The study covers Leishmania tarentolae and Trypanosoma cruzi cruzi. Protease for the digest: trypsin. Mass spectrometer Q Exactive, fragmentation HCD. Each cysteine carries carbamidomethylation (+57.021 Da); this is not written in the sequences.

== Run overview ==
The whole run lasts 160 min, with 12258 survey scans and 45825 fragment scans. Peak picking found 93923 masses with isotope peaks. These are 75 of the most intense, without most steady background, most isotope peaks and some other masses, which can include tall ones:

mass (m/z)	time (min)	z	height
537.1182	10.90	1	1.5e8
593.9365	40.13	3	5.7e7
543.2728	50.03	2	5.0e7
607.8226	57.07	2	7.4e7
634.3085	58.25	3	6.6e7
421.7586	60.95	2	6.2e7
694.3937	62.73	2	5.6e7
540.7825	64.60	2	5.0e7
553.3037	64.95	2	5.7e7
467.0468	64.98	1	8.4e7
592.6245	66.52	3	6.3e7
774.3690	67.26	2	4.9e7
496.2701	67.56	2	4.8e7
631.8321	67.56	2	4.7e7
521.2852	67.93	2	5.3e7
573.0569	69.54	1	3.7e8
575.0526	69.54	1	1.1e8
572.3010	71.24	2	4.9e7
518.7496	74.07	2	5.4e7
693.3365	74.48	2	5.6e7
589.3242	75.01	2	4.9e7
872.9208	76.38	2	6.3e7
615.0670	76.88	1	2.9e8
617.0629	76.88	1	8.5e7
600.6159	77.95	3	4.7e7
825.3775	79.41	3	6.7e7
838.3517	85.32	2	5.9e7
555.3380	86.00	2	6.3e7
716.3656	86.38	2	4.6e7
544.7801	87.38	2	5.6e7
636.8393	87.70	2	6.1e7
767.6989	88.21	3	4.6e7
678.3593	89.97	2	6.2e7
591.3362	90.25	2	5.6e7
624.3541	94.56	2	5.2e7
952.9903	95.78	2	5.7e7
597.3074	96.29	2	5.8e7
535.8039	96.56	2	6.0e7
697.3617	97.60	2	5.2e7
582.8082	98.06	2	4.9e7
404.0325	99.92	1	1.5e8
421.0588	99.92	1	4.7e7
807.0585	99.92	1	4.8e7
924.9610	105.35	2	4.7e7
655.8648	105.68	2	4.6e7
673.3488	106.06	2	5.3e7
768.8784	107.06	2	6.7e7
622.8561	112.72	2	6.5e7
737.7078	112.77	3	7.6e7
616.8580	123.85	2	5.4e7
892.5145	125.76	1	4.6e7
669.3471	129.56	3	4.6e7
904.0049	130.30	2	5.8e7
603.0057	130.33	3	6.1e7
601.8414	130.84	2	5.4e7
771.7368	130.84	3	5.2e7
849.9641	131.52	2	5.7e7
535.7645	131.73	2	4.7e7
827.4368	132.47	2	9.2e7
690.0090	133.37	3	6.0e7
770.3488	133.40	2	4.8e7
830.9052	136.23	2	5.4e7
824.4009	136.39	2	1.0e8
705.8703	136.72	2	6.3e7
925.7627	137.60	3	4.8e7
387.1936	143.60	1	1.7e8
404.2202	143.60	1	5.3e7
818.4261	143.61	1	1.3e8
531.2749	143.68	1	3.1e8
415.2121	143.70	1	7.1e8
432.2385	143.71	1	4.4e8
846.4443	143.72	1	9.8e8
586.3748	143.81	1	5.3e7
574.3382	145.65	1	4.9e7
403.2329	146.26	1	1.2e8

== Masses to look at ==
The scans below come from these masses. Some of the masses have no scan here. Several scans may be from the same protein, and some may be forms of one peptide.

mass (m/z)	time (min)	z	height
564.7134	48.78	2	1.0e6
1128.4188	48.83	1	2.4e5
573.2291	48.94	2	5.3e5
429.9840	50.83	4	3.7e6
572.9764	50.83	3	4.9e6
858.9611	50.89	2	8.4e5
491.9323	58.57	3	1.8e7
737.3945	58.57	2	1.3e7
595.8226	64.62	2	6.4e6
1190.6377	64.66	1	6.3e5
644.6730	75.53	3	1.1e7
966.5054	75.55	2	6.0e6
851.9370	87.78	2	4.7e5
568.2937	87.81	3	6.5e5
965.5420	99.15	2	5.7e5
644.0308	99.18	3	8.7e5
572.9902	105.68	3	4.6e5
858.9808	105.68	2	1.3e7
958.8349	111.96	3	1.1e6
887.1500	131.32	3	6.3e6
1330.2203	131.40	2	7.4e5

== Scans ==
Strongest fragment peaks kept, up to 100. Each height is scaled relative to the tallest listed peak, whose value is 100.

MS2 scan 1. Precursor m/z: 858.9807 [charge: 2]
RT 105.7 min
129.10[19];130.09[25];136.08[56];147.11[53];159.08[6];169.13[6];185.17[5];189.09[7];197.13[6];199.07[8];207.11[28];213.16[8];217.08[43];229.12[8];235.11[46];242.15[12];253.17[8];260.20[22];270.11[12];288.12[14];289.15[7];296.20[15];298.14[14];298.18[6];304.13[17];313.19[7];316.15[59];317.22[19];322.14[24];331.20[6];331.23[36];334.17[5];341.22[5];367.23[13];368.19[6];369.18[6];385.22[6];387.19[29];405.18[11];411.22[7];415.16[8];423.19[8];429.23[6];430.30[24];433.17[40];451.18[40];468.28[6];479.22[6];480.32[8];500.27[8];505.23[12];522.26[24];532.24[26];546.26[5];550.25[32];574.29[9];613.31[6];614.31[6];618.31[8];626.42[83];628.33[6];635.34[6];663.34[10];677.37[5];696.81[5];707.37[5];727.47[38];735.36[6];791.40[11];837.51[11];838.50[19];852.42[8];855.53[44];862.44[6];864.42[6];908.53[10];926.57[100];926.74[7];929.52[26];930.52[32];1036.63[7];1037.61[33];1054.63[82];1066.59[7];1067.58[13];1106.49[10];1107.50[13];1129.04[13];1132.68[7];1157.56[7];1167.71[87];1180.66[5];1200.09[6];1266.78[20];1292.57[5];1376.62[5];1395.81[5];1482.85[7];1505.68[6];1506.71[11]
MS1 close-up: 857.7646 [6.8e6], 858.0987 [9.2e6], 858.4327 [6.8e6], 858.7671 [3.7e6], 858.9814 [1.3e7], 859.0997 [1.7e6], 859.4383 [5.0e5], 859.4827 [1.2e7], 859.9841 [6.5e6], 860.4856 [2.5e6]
Top hit: YASEVLQAQTPVVALK
Estimated confidence: 99%
Fragment matches: 147.11 y1+, 260.20 y2+, 331.23 y3+, 430.30 y4+, 626.42 y6+, 727.47 y7+, 855.53 y8+, 926.57 y9+, 1054.63 y10+, 1167.71 y11+, 1266.78 y12+, 1482.85 y14+, 235.11 b2+, 322.14 b3+, 451.18 b4+, 550.25 b5+, 663.34 b6+, 791.40 b7+, 862.44 b8+, 129.10 y1-H2O+, 130.09 y1-NH3+, 837.51 y8-H2O+, 838.50 y8-NH3+, 1037.61 y10-NH3+, 304.13 b3-H2O+, 433.17 b4-H2O+, 532.24 b5-H2O+, 207.11 a2+, 423.19 a4+, 522.26 a5+, 635.34 a6+, 159.08 internal AS, 169.13 internal PV-CO, 185.17 internal VL-CO, 189.09 internal SE-CO, 197.13 internal PV, 199.07 internal SE-H2O, 213.16 internal VL, 217.08 internal SE, 229.12 internal EV, 242.15 internal LQ, 270.11 internal ASE-H2O, 288.12 internal ASE, 296.20 internal PVV, 298.14 internal SEV-H2O, 298.18 internal TPV, 313.19 internal LQA, 316.15 internal SEV, 341.22 internal VLQ, 367.23 internal PVVA, 387.19 internal ASEV, 429.23 internal SEVL, 480.32 internal PVVAL, 136.08 Imm-Y
Probable second peptide in the scan: LRDWYEQDANTLHPRPFDGLK [z=3] - 317.22 y3+, 385.22 b3+, 929.52 y8+, 1066.59 y9+, 1106.49 b8+

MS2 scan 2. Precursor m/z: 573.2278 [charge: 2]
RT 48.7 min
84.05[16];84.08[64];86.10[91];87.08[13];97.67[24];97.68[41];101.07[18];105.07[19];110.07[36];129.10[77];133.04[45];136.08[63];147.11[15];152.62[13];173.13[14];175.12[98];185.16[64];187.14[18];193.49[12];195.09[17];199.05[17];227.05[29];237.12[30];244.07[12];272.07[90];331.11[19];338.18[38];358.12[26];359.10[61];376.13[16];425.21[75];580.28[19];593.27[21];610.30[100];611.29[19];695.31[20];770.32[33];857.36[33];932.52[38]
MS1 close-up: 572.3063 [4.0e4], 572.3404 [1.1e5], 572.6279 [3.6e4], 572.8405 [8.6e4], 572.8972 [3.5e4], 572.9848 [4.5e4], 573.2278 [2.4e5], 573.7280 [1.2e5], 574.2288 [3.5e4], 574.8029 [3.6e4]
Top hit: CQSCGQSYR
Estimated confidence: 99%
Fragment matches: 175.12 y1+, 338.18 y2+, 425.21 y3+, 610.30 y5+, 770.32 y6+, 857.36 y7+, 376.13 b3+, 593.27 y5-NH3+, 272.07 b2-NH3+, 358.12 b3-H2O+, 359.10 b3-NH3+, 133.04 a1+, 84.05 Imm-Q-NH3, 101.07 Imm-Q, 136.08 Imm-Y

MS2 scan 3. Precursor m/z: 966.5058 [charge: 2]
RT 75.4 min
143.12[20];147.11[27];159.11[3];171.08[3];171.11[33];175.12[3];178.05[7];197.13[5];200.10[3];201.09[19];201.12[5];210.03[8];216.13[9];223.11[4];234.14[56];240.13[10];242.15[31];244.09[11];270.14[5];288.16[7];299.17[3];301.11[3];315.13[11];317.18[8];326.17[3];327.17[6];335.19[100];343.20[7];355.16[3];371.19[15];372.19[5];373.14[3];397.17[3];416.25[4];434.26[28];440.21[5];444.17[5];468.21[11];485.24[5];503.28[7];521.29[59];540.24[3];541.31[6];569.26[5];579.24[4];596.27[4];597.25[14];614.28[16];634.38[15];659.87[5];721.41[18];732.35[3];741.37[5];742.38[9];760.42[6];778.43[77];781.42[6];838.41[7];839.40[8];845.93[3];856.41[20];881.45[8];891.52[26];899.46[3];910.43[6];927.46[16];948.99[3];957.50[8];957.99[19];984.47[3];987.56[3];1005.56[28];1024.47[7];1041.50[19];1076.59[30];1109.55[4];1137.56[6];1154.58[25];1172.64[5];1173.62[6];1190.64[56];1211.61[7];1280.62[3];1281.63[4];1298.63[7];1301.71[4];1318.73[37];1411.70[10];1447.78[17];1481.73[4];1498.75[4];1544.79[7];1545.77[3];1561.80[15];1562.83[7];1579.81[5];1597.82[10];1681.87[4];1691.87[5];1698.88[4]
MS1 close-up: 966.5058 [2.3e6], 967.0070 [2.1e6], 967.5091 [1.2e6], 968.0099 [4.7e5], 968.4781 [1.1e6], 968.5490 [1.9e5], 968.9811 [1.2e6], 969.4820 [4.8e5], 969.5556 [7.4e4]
Top hit: GLAENEKNANIGSLSVTSK
Estimated confidence: 99%
Fragment matches: 147.11 y1+, 234.14 y2+, 335.19 y3+, 434.26 y4+, 521.29 y5+, 634.38 y6+, 721.41 y7+, 778.43 y8+, 891.52 y9+, 1005.56 y10+, 503.28 y10++, 1076.59 y11+, 1190.64 y12+, 1318.73 y13+, 659.87 y13++, 1447.78 y14+, 781.42 y15++, 845.93 y16++, 881.45 y17++, 171.11 b2+, 242.15 b3+, 371.19 b4+, 485.24 b5+, 614.28 b6+, 856.41 b8+, 927.46 b9+, 1041.50 b10+, 1154.58 b11+, 1211.61 b12+, 1298.63 b13+, 1498.75 b15+, 1597.82 b16+, 1698.88 b17+, 216.13 y2-H2O+, 317.18 y3-H2O+, 416.25 y4-H2O+, 760.42 y8-H2O+, 1173.62 y12-NH3+, 1301.71 y13-NH3+, 1544.79 y15-NH3+, 468.21 b5-NH3+, 596.27 b6-H2O+, 597.25 b6-NH3+, 838.41 b8-H2O+, 839.40 b8-NH3+, 910.43 b9-NH3+, 1024.47 b10-NH3+, 1137.56 b11-NH3+, 1280.62 b13-H2O+, 1481.73 b15-NH3+, 741.37 b15-NH3++, 1579.81 b16-H2O+, 143.12 a2+, 343.20 a4+, 899.46 a9+, 957.50 precursor-H2O++, 957.99 precursor-NH3++, 201.09 internal AE, 201.12 internal SL, 244.09 internal EN, 270.14 internal SLS-H2O, 288.16 internal SLS, 299.17 internal ANI, 315.13 internal AEN, 372.19 internal NEK, 373.14 internal ENE, 444.17 internal AENE, 1281.63 b13-H2O+ isotope

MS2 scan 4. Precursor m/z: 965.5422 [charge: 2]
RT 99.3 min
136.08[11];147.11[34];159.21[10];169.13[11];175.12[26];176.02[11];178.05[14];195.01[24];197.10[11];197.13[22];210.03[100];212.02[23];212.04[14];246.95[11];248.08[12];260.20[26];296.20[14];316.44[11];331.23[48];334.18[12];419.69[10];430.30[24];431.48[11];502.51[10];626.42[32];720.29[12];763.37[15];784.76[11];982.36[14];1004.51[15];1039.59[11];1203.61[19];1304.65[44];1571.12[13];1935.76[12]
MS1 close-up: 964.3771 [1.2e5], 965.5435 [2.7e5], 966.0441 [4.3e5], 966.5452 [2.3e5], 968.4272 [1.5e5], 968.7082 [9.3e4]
Compared with scan 1, this peptide measures about 213.12 Da heavier. The peaks in common include scan 1's y1+, y2+, y3+, y4+ and y6+. Moved by the same mass: that scan's b5+ to 763.37 (b7+ here), b7+ to 1004.51 (b9+ here).
Top hit: GRYASEVLQAQTPVVALK
Estimated confidence: 90%
Fragment matches: 147.11 y1+, 260.20 y2+, 331.23 y3+, 430.30 y4+, 626.42 y6+, 763.37 b7+, 1004.51 b9+, 1203.61 b11+, 1304.65 b12+, 197.10 b2-NH3+, 169.13 internal PV-CO, 197.13 internal PV, 296.20 internal PVV, 136.08 Imm-Y

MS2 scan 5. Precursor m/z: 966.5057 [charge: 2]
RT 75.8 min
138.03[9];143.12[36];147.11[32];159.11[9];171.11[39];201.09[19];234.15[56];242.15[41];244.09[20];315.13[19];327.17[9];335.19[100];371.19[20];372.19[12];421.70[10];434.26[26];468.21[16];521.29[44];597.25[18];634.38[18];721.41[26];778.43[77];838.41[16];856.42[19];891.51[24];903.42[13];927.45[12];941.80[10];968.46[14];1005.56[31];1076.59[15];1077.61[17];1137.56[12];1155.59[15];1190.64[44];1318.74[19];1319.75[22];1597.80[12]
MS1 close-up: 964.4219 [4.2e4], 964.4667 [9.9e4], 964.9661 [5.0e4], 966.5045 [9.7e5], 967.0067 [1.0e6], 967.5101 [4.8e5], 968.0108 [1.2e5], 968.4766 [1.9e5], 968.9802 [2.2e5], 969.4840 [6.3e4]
The same precursor as scan 3 and at about the same time. The peaks in common include that scan's y6+, y7+, y8+, y9+, y10+, y11+, y12+ and y13+.
Top hit: GLAENEKNANIGSLSVTSK
Estimated confidence: 99%
Fragment matches: 147.11 y1+, 234.15 y2+, 335.19 y3+, 434.26 y4+, 521.29 y5+, 634.38 y6+, 721.41 y7+, 778.43 y8+, 891.51 y9+, 1005.56 y10+, 1076.59 y11+, 1190.64 y12+, 1318.74 y13+, 171.11 b2+, 242.15 b3+, 371.19 b4+, 856.42 b8+, 927.45 b9+, 1597.80 b16+, 468.21 b5-NH3+, 597.25 b6-NH3+, 838.41 b8-H2O+, 1137.56 b11-NH3+, 143.12 a2+, 201.09 internal AE, 244.09 internal EN, 315.13 internal AEN, 1319.75 y13+ isotope

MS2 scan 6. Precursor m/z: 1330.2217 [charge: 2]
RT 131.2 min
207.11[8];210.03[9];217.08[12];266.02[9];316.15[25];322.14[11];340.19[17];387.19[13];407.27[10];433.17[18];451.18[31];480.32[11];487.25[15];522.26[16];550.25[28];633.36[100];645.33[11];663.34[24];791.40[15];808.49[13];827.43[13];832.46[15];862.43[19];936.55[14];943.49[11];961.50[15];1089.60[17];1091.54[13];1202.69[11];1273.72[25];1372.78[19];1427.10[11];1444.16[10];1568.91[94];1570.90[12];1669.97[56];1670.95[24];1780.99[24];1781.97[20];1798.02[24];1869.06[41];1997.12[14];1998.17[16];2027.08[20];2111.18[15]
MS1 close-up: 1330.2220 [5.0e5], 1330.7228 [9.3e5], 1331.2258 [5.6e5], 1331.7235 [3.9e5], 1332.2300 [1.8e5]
Relative to scan 1, this peptide measures about 942.48 Da heavier. Recurring here: that scan's b3+, b4+, b5+, b6+, b7+ and b8+. Shifted by that mass: scan 1's y1+ to 1089.60 (y9+ here), y2+ to 1202.69 (y10+ here), y3+ to 1273.72 (y11+ here), y4+ to 1372.78 (y12+ here), y6+ to 1568.91 (y14+ here).
Top hit: YASEVLQAQTPVVALKEAQPELFK
Estimated confidence: 99%
Fragment matches: 407.27 y3+, 633.36 y5+, 832.46 y7+, 961.50 y8+, 1089.60 y9+, 1202.69 y10+, 1273.72 y11+, 1372.78 y12+, 1568.91 y14+, 1669.97 y15+, 1798.02 y16+, 1869.06 y17+, 1997.12 y18+, 322.14 b3+, 451.18 b4+, 550.25 b5+, 663.34 b6+, 791.40 b7+, 862.43 b8+, 1091.54 b10+, 2027.08 b19+, 943.49 y8-H2O+, 1780.99 y16-NH3+, 433.17 b4-H2O+, 645.33 b6-H2O+, 207.11 a2+, 522.26 a5+, 217.08 internal SE, 316.15 internal SEV, 340.19 internal PEL, 387.19 internal ASEV, 480.32 internal PVVAL, 487.25 internal PELF

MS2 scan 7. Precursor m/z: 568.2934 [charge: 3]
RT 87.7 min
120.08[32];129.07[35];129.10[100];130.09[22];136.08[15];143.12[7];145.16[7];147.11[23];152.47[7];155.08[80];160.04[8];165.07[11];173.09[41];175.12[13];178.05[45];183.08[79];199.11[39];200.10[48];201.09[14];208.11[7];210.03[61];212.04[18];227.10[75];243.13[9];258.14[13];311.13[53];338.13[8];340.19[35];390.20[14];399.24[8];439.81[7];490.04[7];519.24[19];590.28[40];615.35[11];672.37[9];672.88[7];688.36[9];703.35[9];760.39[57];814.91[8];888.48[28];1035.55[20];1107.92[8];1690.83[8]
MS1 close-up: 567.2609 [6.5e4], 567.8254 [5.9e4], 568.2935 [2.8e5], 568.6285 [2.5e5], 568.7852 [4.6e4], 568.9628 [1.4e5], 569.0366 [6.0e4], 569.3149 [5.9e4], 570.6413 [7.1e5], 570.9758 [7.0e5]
Top hit: EAQPELFKGLAENEK
Estimated confidence: 99%
Fragment matches: 147.11 y1+, 390.20 y3+, 519.24 y4+, 590.28 y5+, 760.39 y7+, 888.48 y8+, 1035.55 y9+, 201.09 b2+, 129.10 y1-H2O+, 130.09 y1-NH3+, 258.14 y2-H2O+, 183.08 b2-H2O+, 311.13 b3-H2O+, 173.09 a2+, 340.19 internal PEL, 615.35 internal PELFK, 672.37 internal PELFKG, 120.08 Imm-F

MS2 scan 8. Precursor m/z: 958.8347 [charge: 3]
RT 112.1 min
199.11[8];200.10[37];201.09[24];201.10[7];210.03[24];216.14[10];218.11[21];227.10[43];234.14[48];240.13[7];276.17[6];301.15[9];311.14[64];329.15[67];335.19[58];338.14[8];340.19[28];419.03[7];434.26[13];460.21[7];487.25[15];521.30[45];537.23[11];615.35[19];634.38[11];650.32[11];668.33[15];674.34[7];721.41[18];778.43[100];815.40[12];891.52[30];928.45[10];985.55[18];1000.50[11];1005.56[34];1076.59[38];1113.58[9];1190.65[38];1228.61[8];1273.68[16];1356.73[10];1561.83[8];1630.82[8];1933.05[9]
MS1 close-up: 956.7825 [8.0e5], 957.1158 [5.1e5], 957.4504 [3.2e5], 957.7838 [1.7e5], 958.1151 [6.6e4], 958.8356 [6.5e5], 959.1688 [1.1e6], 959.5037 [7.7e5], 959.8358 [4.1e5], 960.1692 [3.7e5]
Against scan 3, this peptide measures about 942.49 Da heavier. The peaks in common include that scan's y5+, y6+, y7+, y8+, y9+, y10+, y11+ and y12+. Shifted by that mass: that scan's b2+ to 1113.58 (b10+ here).
Top hit: EAQPELFKGLAENEKNANIGSLSVTSK
Estimated confidence: 99%
Fragment matches: 234.14 y2+, 335.19 y3+, 434.26 y4+, 521.30 y5+, 634.38 y6+, 721.41 y7+, 778.43 y8+, 891.52 y9+, 1005.56 y10+, 1076.59 y11+, 1190.65 y12+, 1561.83 y15+, 1273.68 y24++, 201.09 b2+, 329.15 b3+, 668.33 b6+, 815.40 b7+, 1000.50 b9+, 1113.58 b10+, 216.14 y2-H2O+, 311.14 b3-H2O+, 537.23 b5-H2O+, 650.32 b6-H2O+, 301.15 a3+, 199.11 internal PE-CO, 200.10 internal AQ, 227.10 internal PE, 276.17 internal FK, 340.19 internal PEL, 487.25 internal PELF, 615.35 internal PELFK

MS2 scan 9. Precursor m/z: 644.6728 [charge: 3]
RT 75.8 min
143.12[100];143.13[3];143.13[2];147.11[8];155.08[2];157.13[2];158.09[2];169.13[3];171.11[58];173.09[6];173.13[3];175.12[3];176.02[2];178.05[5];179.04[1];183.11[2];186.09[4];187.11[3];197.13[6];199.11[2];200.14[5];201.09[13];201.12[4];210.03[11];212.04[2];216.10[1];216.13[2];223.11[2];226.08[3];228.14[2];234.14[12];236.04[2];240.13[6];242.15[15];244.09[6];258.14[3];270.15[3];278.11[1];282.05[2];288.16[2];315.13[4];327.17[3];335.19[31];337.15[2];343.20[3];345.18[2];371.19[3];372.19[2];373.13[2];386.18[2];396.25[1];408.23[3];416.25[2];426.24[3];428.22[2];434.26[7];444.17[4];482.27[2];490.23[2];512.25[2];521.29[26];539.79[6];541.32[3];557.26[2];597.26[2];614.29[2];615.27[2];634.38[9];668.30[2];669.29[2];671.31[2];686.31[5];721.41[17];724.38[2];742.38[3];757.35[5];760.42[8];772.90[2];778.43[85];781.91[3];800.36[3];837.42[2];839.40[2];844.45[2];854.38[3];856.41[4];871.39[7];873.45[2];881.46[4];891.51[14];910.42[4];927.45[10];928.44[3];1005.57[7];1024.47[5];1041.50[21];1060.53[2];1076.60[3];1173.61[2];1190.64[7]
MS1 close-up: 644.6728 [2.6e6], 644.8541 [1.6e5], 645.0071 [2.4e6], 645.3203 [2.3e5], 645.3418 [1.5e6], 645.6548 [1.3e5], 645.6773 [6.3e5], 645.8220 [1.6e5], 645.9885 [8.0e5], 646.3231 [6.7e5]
The same neutral mass as scan 5, in a different charge state and at about the same time. The peaks in common include that scan's y4+, y5+, y6+, y7+, y8+, y9+, y11+ and y12+.
Top hit: GLAENEKNANIGSLSVTSK
Estimated confidence: 99%
Fragment matches: 147.11 y1+, 234.14 y2+, 335.19 y3+, 434.26 y4+, 521.29 y5+, 634.38 y6+, 721.41 y7+, 778.43 y8+, 891.51 y9+, 1076.60 y11+, 1190.64 y12+, 881.46 y17++, 171.11 b2+, 242.15 b3+, 371.19 b4+, 856.41 b8+, 927.45 b9+, 1041.50 b10+, 216.13 y2-H2O+, 416.25 y4-H2O+, 760.42 y8-H2O+, 1173.61 y12-NH3+, 772.90 y15-NH3++, 837.42 y16-NH3++, 597.26 b6-NH3+, 910.42 b9-NH3+, 1024.47 b10-NH3+, 143.12 a2+, 343.20 a4+, 158.09 internal NA-CO, 173.09 internal AE-CO, 173.13 internal SL-CO, 183.11 internal SL-H2O, 186.09 internal NA, 187.11 internal SV, 200.14 internal NI-CO, 201.09 internal AE, 201.12 internal SL, 216.10 internal EN-CO, 226.08 internal EN-H2O, 228.14 internal NI, 240.13 internal EK-H2O, 244.09 internal EN, 258.14 internal EK, 270.15 internal SLS-H2O, 288.16 internal SLS, 315.13 internal AEN, 345.18 internal GSLS, 372.19 internal NEK, 373.13 internal ENE, 444.17 internal AENE

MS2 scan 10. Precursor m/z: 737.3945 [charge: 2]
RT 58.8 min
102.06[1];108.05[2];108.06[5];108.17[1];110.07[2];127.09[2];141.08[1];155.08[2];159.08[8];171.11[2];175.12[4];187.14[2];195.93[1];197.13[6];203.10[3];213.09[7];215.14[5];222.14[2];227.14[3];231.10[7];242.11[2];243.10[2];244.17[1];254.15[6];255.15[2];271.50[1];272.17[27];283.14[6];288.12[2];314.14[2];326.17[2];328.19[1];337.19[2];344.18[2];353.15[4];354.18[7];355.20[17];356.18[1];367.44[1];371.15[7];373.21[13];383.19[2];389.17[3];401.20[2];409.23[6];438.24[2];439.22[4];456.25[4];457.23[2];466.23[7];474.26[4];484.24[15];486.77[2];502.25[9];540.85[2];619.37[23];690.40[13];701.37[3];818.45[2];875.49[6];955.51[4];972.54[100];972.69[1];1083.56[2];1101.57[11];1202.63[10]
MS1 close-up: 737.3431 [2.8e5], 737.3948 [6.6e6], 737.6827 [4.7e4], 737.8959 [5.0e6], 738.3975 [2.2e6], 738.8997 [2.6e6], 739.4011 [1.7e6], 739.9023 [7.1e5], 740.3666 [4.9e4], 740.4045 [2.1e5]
Top hit: TGLTEPGQAPLHPR
Estimated confidence: 99%
Fragment matches: 175.12 y1+, 272.17 y2+, 409.23 y3+, 619.37 y5+, 690.40 y6+, 875.49 y8+, 972.54 y9+, 486.77 y9++, 1101.57 y10+, 159.08 b2+, 373.21 b4+, 502.25 b5+, 1202.63 b12+, 255.15 y2-NH3+, 955.51 y9-NH3+, 1083.56 y10-H2O+, 254.15 b3-H2O+, 355.20 b4-H2O+, 484.24 b5-H2O+, 244.17 a3+, 474.26 a5+, 127.09 internal PG-CO, 155.08 internal PG, 171.11 internal GL, 187.14 internal LT-CO, 197.13 internal LT-H2O, 203.10 internal TE-CO, 213.09 internal TE-H2O, 215.14 internal LT, 231.10 internal TE, 283.14 internal PGQ, 326.17 internal LTE-H2O, 344.18 internal LTE, 354.18 internal PGQA, 401.20 internal GLTE, 102.06 Imm-E, 110.07 Imm-H

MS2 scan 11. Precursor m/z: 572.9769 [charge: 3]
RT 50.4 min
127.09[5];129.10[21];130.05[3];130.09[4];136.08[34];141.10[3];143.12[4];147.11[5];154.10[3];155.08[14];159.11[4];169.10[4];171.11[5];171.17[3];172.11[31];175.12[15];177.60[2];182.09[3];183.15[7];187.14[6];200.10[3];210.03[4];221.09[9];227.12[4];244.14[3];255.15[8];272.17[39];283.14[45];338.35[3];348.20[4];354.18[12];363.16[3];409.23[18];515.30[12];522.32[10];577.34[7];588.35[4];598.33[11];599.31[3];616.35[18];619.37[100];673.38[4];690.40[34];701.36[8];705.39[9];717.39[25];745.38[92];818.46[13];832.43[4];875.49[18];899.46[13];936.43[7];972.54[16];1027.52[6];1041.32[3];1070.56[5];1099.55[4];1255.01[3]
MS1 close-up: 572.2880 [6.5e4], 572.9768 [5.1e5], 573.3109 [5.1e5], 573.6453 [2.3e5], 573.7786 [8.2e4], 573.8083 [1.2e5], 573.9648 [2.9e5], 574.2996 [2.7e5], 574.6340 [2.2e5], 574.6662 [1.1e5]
Relative to scan 10, the neutral mass is about 243.13 Da heavier. Recurring here: that scan's y1+, y2+, y3+, y5+, y6+, y8+ and y9+. Moved by the same mass: scan 10's b4+ to 616.35 (b6+ here), b5+ to 745.38 (b7+ here).
Top hit: SRTGLTEPGQAPLHPR
Estimated confidence: 99%
Fragment matches: 175.12 y1+, 272.17 y2+, 409.23 y3+, 522.32 y4+, 619.37 y5+, 690.40 y6+, 818.46 y7+, 875.49 y8+, 972.54 y9+, 244.14 b2+, 515.30 b5+, 616.35 b6+, 745.38 b7+, 899.46 b9+, 1027.52 b10+, 255.15 y2-NH3+, 673.38 y6-NH3+, 227.12 b2-NH3+, 598.33 b6-H2O+, 599.31 b6-NH3+, 588.35 a6+, 717.39 a7+, 127.09 internal PG-CO, 141.10 internal AP-CO, 143.12 internal GL-CO, 155.08 internal PG, 169.10 internal AP, 171.11 internal GL, 172.11 internal QA-CO, 200.10 internal QA, 283.14 internal PGQ, 348.20 internal PLH, 354.18 internal PGQA

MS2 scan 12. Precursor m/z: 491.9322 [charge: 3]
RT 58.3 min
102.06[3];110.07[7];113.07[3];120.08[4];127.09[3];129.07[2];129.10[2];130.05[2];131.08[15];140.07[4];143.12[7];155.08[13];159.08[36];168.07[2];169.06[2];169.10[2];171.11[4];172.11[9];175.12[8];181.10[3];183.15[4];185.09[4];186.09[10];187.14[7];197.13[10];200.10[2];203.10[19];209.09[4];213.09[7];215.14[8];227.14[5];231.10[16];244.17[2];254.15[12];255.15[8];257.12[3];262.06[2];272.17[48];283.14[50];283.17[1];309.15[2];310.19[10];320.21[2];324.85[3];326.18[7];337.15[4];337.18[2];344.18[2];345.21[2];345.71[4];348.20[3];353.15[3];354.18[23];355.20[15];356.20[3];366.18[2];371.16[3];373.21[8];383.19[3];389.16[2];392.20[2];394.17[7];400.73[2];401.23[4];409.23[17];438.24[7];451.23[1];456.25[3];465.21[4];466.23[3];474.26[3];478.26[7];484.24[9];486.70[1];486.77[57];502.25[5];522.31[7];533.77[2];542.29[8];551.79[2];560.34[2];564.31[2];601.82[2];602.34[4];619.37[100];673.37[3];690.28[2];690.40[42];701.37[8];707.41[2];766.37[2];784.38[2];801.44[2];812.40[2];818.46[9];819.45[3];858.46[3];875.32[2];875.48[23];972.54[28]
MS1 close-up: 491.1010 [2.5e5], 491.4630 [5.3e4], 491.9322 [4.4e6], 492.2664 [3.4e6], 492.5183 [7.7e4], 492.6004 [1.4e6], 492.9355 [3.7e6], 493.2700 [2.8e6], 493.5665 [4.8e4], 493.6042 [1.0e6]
The same neutral mass as scan 10, in a different charge state and at about the same time. Recurring here: that scan's y1+, y2+, y3+, y5+, y6+, y8+, y9+ and y9++.
Top hit: TGLTEPGQAPLHPR
Estimated confidence: 99%
Fragment matches: 175.12 y1+, 272.17 y2+, 409.23 y3+, 522.31 y4+, 619.37 y5+, 310.19 y5++, 690.40 y6+, 345.71 y6++, 818.46 y7+, 875.48 y8+, 438.24 y8++, 972.54 y9+, 486.77 y9++, 159.08 b2+, 373.21 b4+, 502.25 b5+, 784.38 b8+, 601.82 b12++, 255.15 y2-NH3+, 392.20 y3-NH3+, 602.34 y5-NH3+, 673.37 y6-NH3+, 801.44 y7-NH3+, 401.23 y7-NH3++, 858.46 y8-NH3+, 478.26 y9-NH3++, 542.29 y10-H2O++, 254.15 b3-H2O+, 355.20 b4-H2O+, 484.24 b5-H2O+, 766.37 b8-H2O+, 131.08 a2+, 244.17 a3+, 345.21 a4+, 474.26 a5+, 127.09 internal PG-CO, 143.12 internal GL-CO, 155.08 internal PG, 169.10 internal AP, 171.11 internal GL, 172.11 internal QA-CO, 186.09 internal GQ, 187.14 internal LT-CO, 197.13 internal LT-H2O, 200.10 internal QA, 203.10 internal TE-CO, 213.09 internal TE-H2O, 215.14 internal LT, 231.10 internal TE, 257.12 internal GQA, 283.14 internal PGQ, 344.18 internal LTE, 348.20 internal PLH, 354.18 internal PGQA, 451.23 internal PGQAP, 564.31 internal PGQAPL, 102.06 Imm-E, 110.07 Imm-H

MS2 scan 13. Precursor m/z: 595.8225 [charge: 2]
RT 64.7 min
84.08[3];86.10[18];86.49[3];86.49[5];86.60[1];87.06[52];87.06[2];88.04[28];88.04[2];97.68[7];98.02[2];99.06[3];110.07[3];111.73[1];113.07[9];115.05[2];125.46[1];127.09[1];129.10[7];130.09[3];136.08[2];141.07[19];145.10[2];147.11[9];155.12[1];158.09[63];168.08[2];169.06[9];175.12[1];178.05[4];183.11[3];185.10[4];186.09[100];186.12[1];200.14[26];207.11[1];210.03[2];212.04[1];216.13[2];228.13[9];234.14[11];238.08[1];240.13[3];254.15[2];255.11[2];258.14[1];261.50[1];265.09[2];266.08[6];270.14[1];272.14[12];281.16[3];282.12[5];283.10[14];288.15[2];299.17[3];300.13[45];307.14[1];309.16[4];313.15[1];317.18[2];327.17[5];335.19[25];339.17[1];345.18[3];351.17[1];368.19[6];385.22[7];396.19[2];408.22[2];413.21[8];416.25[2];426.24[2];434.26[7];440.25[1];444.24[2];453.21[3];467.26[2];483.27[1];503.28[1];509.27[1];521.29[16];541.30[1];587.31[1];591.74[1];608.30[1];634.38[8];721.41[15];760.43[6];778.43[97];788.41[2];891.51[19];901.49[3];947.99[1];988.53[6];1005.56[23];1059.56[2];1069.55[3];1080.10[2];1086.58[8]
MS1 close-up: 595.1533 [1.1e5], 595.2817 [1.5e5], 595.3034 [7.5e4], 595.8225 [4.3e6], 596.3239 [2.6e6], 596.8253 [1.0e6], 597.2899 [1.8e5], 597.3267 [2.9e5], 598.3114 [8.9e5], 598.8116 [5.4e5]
Against scan 9, the neutral mass is about 741.37 Da lighter. Shared peaks include scan 9's y2+, y3+, y4+, y5+, y6+, y7+, y8+ and y9+. Shifted by that mass: scan 9's b9+ to 186.09 (b2+ here), b10+ to 300.13 (b3+ here).
Top hit: NANIGSLSVTSK
Estimated confidence: 99%
Fragment matches: 147.11 y1+, 234.14 y2+, 335.19 y3+, 434.26 y4+, 521.29 y5+, 634.38 y6+, 721.41 y7+, 778.43 y8+, 891.51 y9+, 1005.56 y10+, 503.28 y10++, 186.09 b2+, 300.13 b3+, 413.21 b4+, 129.10 y1-H2O+, 130.09 y1-NH3+, 216.13 y2-H2O+, 317.18 y3-H2O+, 416.25 y4-H2O+, 988.53 y10-NH3+, 1059.56 y11-NH3+, 168.08 b2-H2O+, 169.06 b2-NH3+, 282.12 b3-H2O+, 283.10 b3-NH3+, 396.19 b4-NH3+, 453.21 b5-NH3+, 87.06 a1+, 158.09 a2+, 272.14 a3+, 385.22 a4+, 587.31 precursor-NH3++, 200.14 internal NI-CO, 228.13 internal NI, 240.13 internal IGS-H2O, 258.14 internal IGS, 270.14 internal SLS-H2O, 288.15 internal SLS, 299.17 internal ANI, 345.18 internal GSLS, 84.08 Imm-K-NH3, 86.10 Imm-L/I

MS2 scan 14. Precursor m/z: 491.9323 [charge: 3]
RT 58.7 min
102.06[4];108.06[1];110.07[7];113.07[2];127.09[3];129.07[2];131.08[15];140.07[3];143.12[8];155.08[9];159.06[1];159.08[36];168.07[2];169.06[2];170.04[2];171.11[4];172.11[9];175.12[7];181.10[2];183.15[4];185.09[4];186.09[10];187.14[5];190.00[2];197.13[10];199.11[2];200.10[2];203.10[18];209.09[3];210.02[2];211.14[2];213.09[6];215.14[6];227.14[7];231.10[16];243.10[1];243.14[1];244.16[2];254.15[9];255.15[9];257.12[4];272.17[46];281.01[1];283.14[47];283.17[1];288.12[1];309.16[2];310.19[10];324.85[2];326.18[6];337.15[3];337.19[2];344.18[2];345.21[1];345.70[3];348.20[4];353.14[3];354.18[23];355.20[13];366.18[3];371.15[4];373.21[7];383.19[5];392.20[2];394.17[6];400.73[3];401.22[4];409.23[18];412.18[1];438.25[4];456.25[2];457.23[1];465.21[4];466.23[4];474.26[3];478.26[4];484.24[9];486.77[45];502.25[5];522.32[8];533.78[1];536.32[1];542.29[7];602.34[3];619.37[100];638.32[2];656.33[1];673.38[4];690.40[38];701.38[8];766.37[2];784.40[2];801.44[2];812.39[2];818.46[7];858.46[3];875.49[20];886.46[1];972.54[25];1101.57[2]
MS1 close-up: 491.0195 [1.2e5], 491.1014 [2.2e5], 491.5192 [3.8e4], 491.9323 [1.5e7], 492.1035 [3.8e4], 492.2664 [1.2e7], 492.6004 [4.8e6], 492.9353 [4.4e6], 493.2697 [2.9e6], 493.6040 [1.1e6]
Same precursor as scan 12 and at about the same time. The peaks in common include that scan's y5++, y6+, y6++, y7+, y8+, y8++, y9+ and y9++.
Top hit: TGLTEPGQAPLHPR
Estimated confidence: 99%
Fragment matches: 175.12 y1+, 272.17 y2+, 409.23 y3+, 522.32 y4+, 619.37 y5+, 310.19 y5++, 690.40 y6+, 345.70 y6++, 818.46 y7+, 875.49 y8+, 438.25 y8++, 972.54 y9+, 486.77 y9++, 1101.57 y10+, 159.08 b2+, 373.21 b4+, 502.25 b5+, 656.33 b7+, 255.15 y2-NH3+, 392.20 y3-NH3+, 602.34 y5-NH3+, 673.38 y6-NH3+, 801.44 y7-NH3+, 401.22 y7-NH3++, 858.46 y8-NH3+, 478.26 y9-NH3++, 542.29 y10-H2O++, 254.15 b3-H2O+, 355.20 b4-H2O+, 484.24 b5-H2O+, 638.32 b7-H2O+, 766.37 b8-H2O+, 131.08 a2+, 244.16 a3+, 345.21 a4+, 474.26 a5+, 127.09 internal PG-CO, 143.12 internal GL-CO, 155.08 internal PG, 171.11 internal GL, 172.11 internal QA-CO, 183.15 internal PL-CO, 186.09 internal GQ, 187.14 internal LT-CO, 197.13 internal LT-H2O, 200.10 internal QA, 203.10 internal TE-CO, 211.14 internal PL, 213.09 internal TE-H2O, 215.14 internal LT, 231.10 internal TE, 257.12 internal GQA, 283.14 internal PGQ, 344.18 internal LTE, 348.20 internal PLH, 354.18 internal PGQA, 412.18 internal EPGQ, 102.06 Imm-E, 110.07 Imm-H

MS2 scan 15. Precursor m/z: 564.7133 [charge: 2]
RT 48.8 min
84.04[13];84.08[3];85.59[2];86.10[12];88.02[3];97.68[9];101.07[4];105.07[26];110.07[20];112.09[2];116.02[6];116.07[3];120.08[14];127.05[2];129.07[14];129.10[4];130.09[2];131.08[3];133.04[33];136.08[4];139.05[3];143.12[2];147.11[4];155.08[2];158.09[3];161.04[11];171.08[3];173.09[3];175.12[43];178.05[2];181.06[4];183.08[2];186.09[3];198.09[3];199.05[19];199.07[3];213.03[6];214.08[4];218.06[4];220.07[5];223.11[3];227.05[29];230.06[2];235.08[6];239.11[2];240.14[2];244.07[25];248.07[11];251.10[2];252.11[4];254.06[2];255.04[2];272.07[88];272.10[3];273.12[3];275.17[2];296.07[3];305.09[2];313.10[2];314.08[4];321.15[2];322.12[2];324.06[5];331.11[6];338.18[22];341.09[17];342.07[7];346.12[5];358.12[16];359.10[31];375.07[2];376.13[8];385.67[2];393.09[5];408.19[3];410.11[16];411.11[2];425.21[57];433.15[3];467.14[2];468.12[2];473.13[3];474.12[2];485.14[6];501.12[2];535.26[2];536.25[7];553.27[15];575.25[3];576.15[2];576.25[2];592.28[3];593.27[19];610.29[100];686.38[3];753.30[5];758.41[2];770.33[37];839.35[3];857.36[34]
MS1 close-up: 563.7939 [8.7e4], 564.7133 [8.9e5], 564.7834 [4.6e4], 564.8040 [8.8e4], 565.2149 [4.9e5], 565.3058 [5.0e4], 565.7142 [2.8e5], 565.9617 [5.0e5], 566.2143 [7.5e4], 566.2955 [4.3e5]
Compared with scan 2, the neutral mass is about 17.03 Da lighter. The peaks in common include that scan's y1+, y2+, y3+, y5+, y6+ and y7+. Shifted by that mass: that scan's b3+ to 359.10.
Top hit: CQ[Ammonia-loss]SCGQSYR
Estimated confidence: 90%
Fragment matches: 175.12 y1+, 338.18 y2+, 425.21 y3+, 553.27 y4+, 610.29 y5+, 770.33 y6+, 385.67 y6++, 857.36 y7+, 272.07 b2+, 359.10 b3+, 576.15 b5+, 158.09 y1-NH3+, 321.15 y2-NH3+, 408.19 y3-NH3+, 535.26 y4-H2O+, 536.25 y4-NH3+, 592.28 y5-H2O+, 593.27 y5-NH3+, 753.30 y6-NH3+, 839.35 y7-H2O+, 254.06 b2-H2O+, 255.04 b2-NH3+, 341.09 b3-H2O+, 342.07 b3-NH3+, 501.12 b4-H2O+, 133.04 a1+, 244.07 a2+, 331.11 a3+, 171.08 internal Q[Ammonia-loss]S-CO, 181.06 internal Q[Ammonia-loss]S-H2O, 186.09 internal GQ, 199.07 internal Q[Ammonia-loss]S, 218.06 internal CG, 220.07 internal SC-CO, 223.11 internal SY-CO, 230.06 internal SC-H2O, 248.07 internal SC, 251.10 internal SY, 273.12 internal GQS, 305.09 internal SCG, 346.12 internal CGQ, 433.15 internal SCGQ, 84.04 Imm-Q-NH3, 101.07 Imm-Q, 112.09 Imm-R-NH3, 136.08 Imm-Y

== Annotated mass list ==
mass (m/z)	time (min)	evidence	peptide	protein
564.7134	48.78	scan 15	CQ[Ammonia-loss]SCGQSYR	Treble clef zinc finger domain-containing protein (A0A640KEX0)
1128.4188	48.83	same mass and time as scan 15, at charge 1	CQ[Ammonia-loss]SCGQSYR	Treble clef zinc finger domain-containing protein (A0A640KEX0)
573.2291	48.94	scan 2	CQSCGQSYR	Treble clef zinc finger domain-containing protein (A0A640KEX0)
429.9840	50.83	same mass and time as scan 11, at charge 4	SRTGLTEPGQAPLHPR	Treble clef zinc finger domain-containing protein (A0A640KEX0)
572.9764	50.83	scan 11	SRTGLTEPGQAPLHPR	Treble clef zinc finger domain-containing protein (A0A640KEX0)
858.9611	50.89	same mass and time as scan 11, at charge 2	SRTGLTEPGQAPLHPR	Treble clef zinc finger domain-containing protein (A0A640KEX0)
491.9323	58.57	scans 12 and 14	TGLTEPGQAPLHPR	Treble clef zinc finger domain-containing protein (A0A640KEX0)
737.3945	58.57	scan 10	TGLTEPGQAPLHPR	Treble clef zinc finger domain-containing protein (A0A640KEX0)
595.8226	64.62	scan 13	NANIGSLSVTSK	Treble clef zinc finger domain-containing protein (A0A640KEX0)
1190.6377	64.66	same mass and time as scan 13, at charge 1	NANIGSLSVTSK	Treble clef zinc finger domain-containing protein (A0A640KEX0)
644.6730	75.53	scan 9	GLAENEKNANIGSLSVTSK	Treble clef zinc finger domain-containing protein (A0A640KEX0)
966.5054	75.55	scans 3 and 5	GLAENEKNANIGSLSVTSK	Treble clef zinc finger domain-containing protein (A0A640KEX0)
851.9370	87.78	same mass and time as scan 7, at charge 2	EAQPELFKGLAENEK	Treble clef zinc finger domain-containing protein (A0A640KEX0)
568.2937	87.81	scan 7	EAQPELFKGLAENEK	Treble clef zinc finger domain-containing protein (A0A640KEX0)
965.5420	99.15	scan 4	GRYASEVLQAQTPVVALK	Treble clef zinc finger domain-containing protein (A0A640KEX0)
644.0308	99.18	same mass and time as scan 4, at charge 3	GRYASEVLQAQTPVVALK	Treble clef zinc finger domain-containing protein (A0A640KEX0)
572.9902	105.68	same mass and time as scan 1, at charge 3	YASEVLQAQTPVVALK	Treble clef zinc finger domain-containing protein (A0A640KEX0)
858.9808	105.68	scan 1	YASEVLQAQTPVVALK	Treble clef zinc finger domain-containing protein (A0A640KEX0)
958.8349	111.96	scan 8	EAQPELFKGLAENEKNANIGSLSVTSK	Treble clef zinc finger domain-containing protein (A0A640KEX0)
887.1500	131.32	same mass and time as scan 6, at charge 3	YASEVLQAQTPVVALKEAQPELFK	Treble clef zinc finger domain-containing protein (A0A640KEX0)
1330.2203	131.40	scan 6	YASEVLQAQTPVVALKEAQPELFK	Treble clef zinc finger domain-containing protein (A0A640KEX0)

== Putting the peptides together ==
- Scans 1, 2, 3, 4, 5, 6, 7, 8, 9, 10, 11, 12, 13, 14 and 15: 10 peptides of Treble clef zinc finger domain-containing protein (LtaPh_1803400, A0A640KEX0). These scans cover residues 124-168, 175-183 and 188-203 of its 259 residues.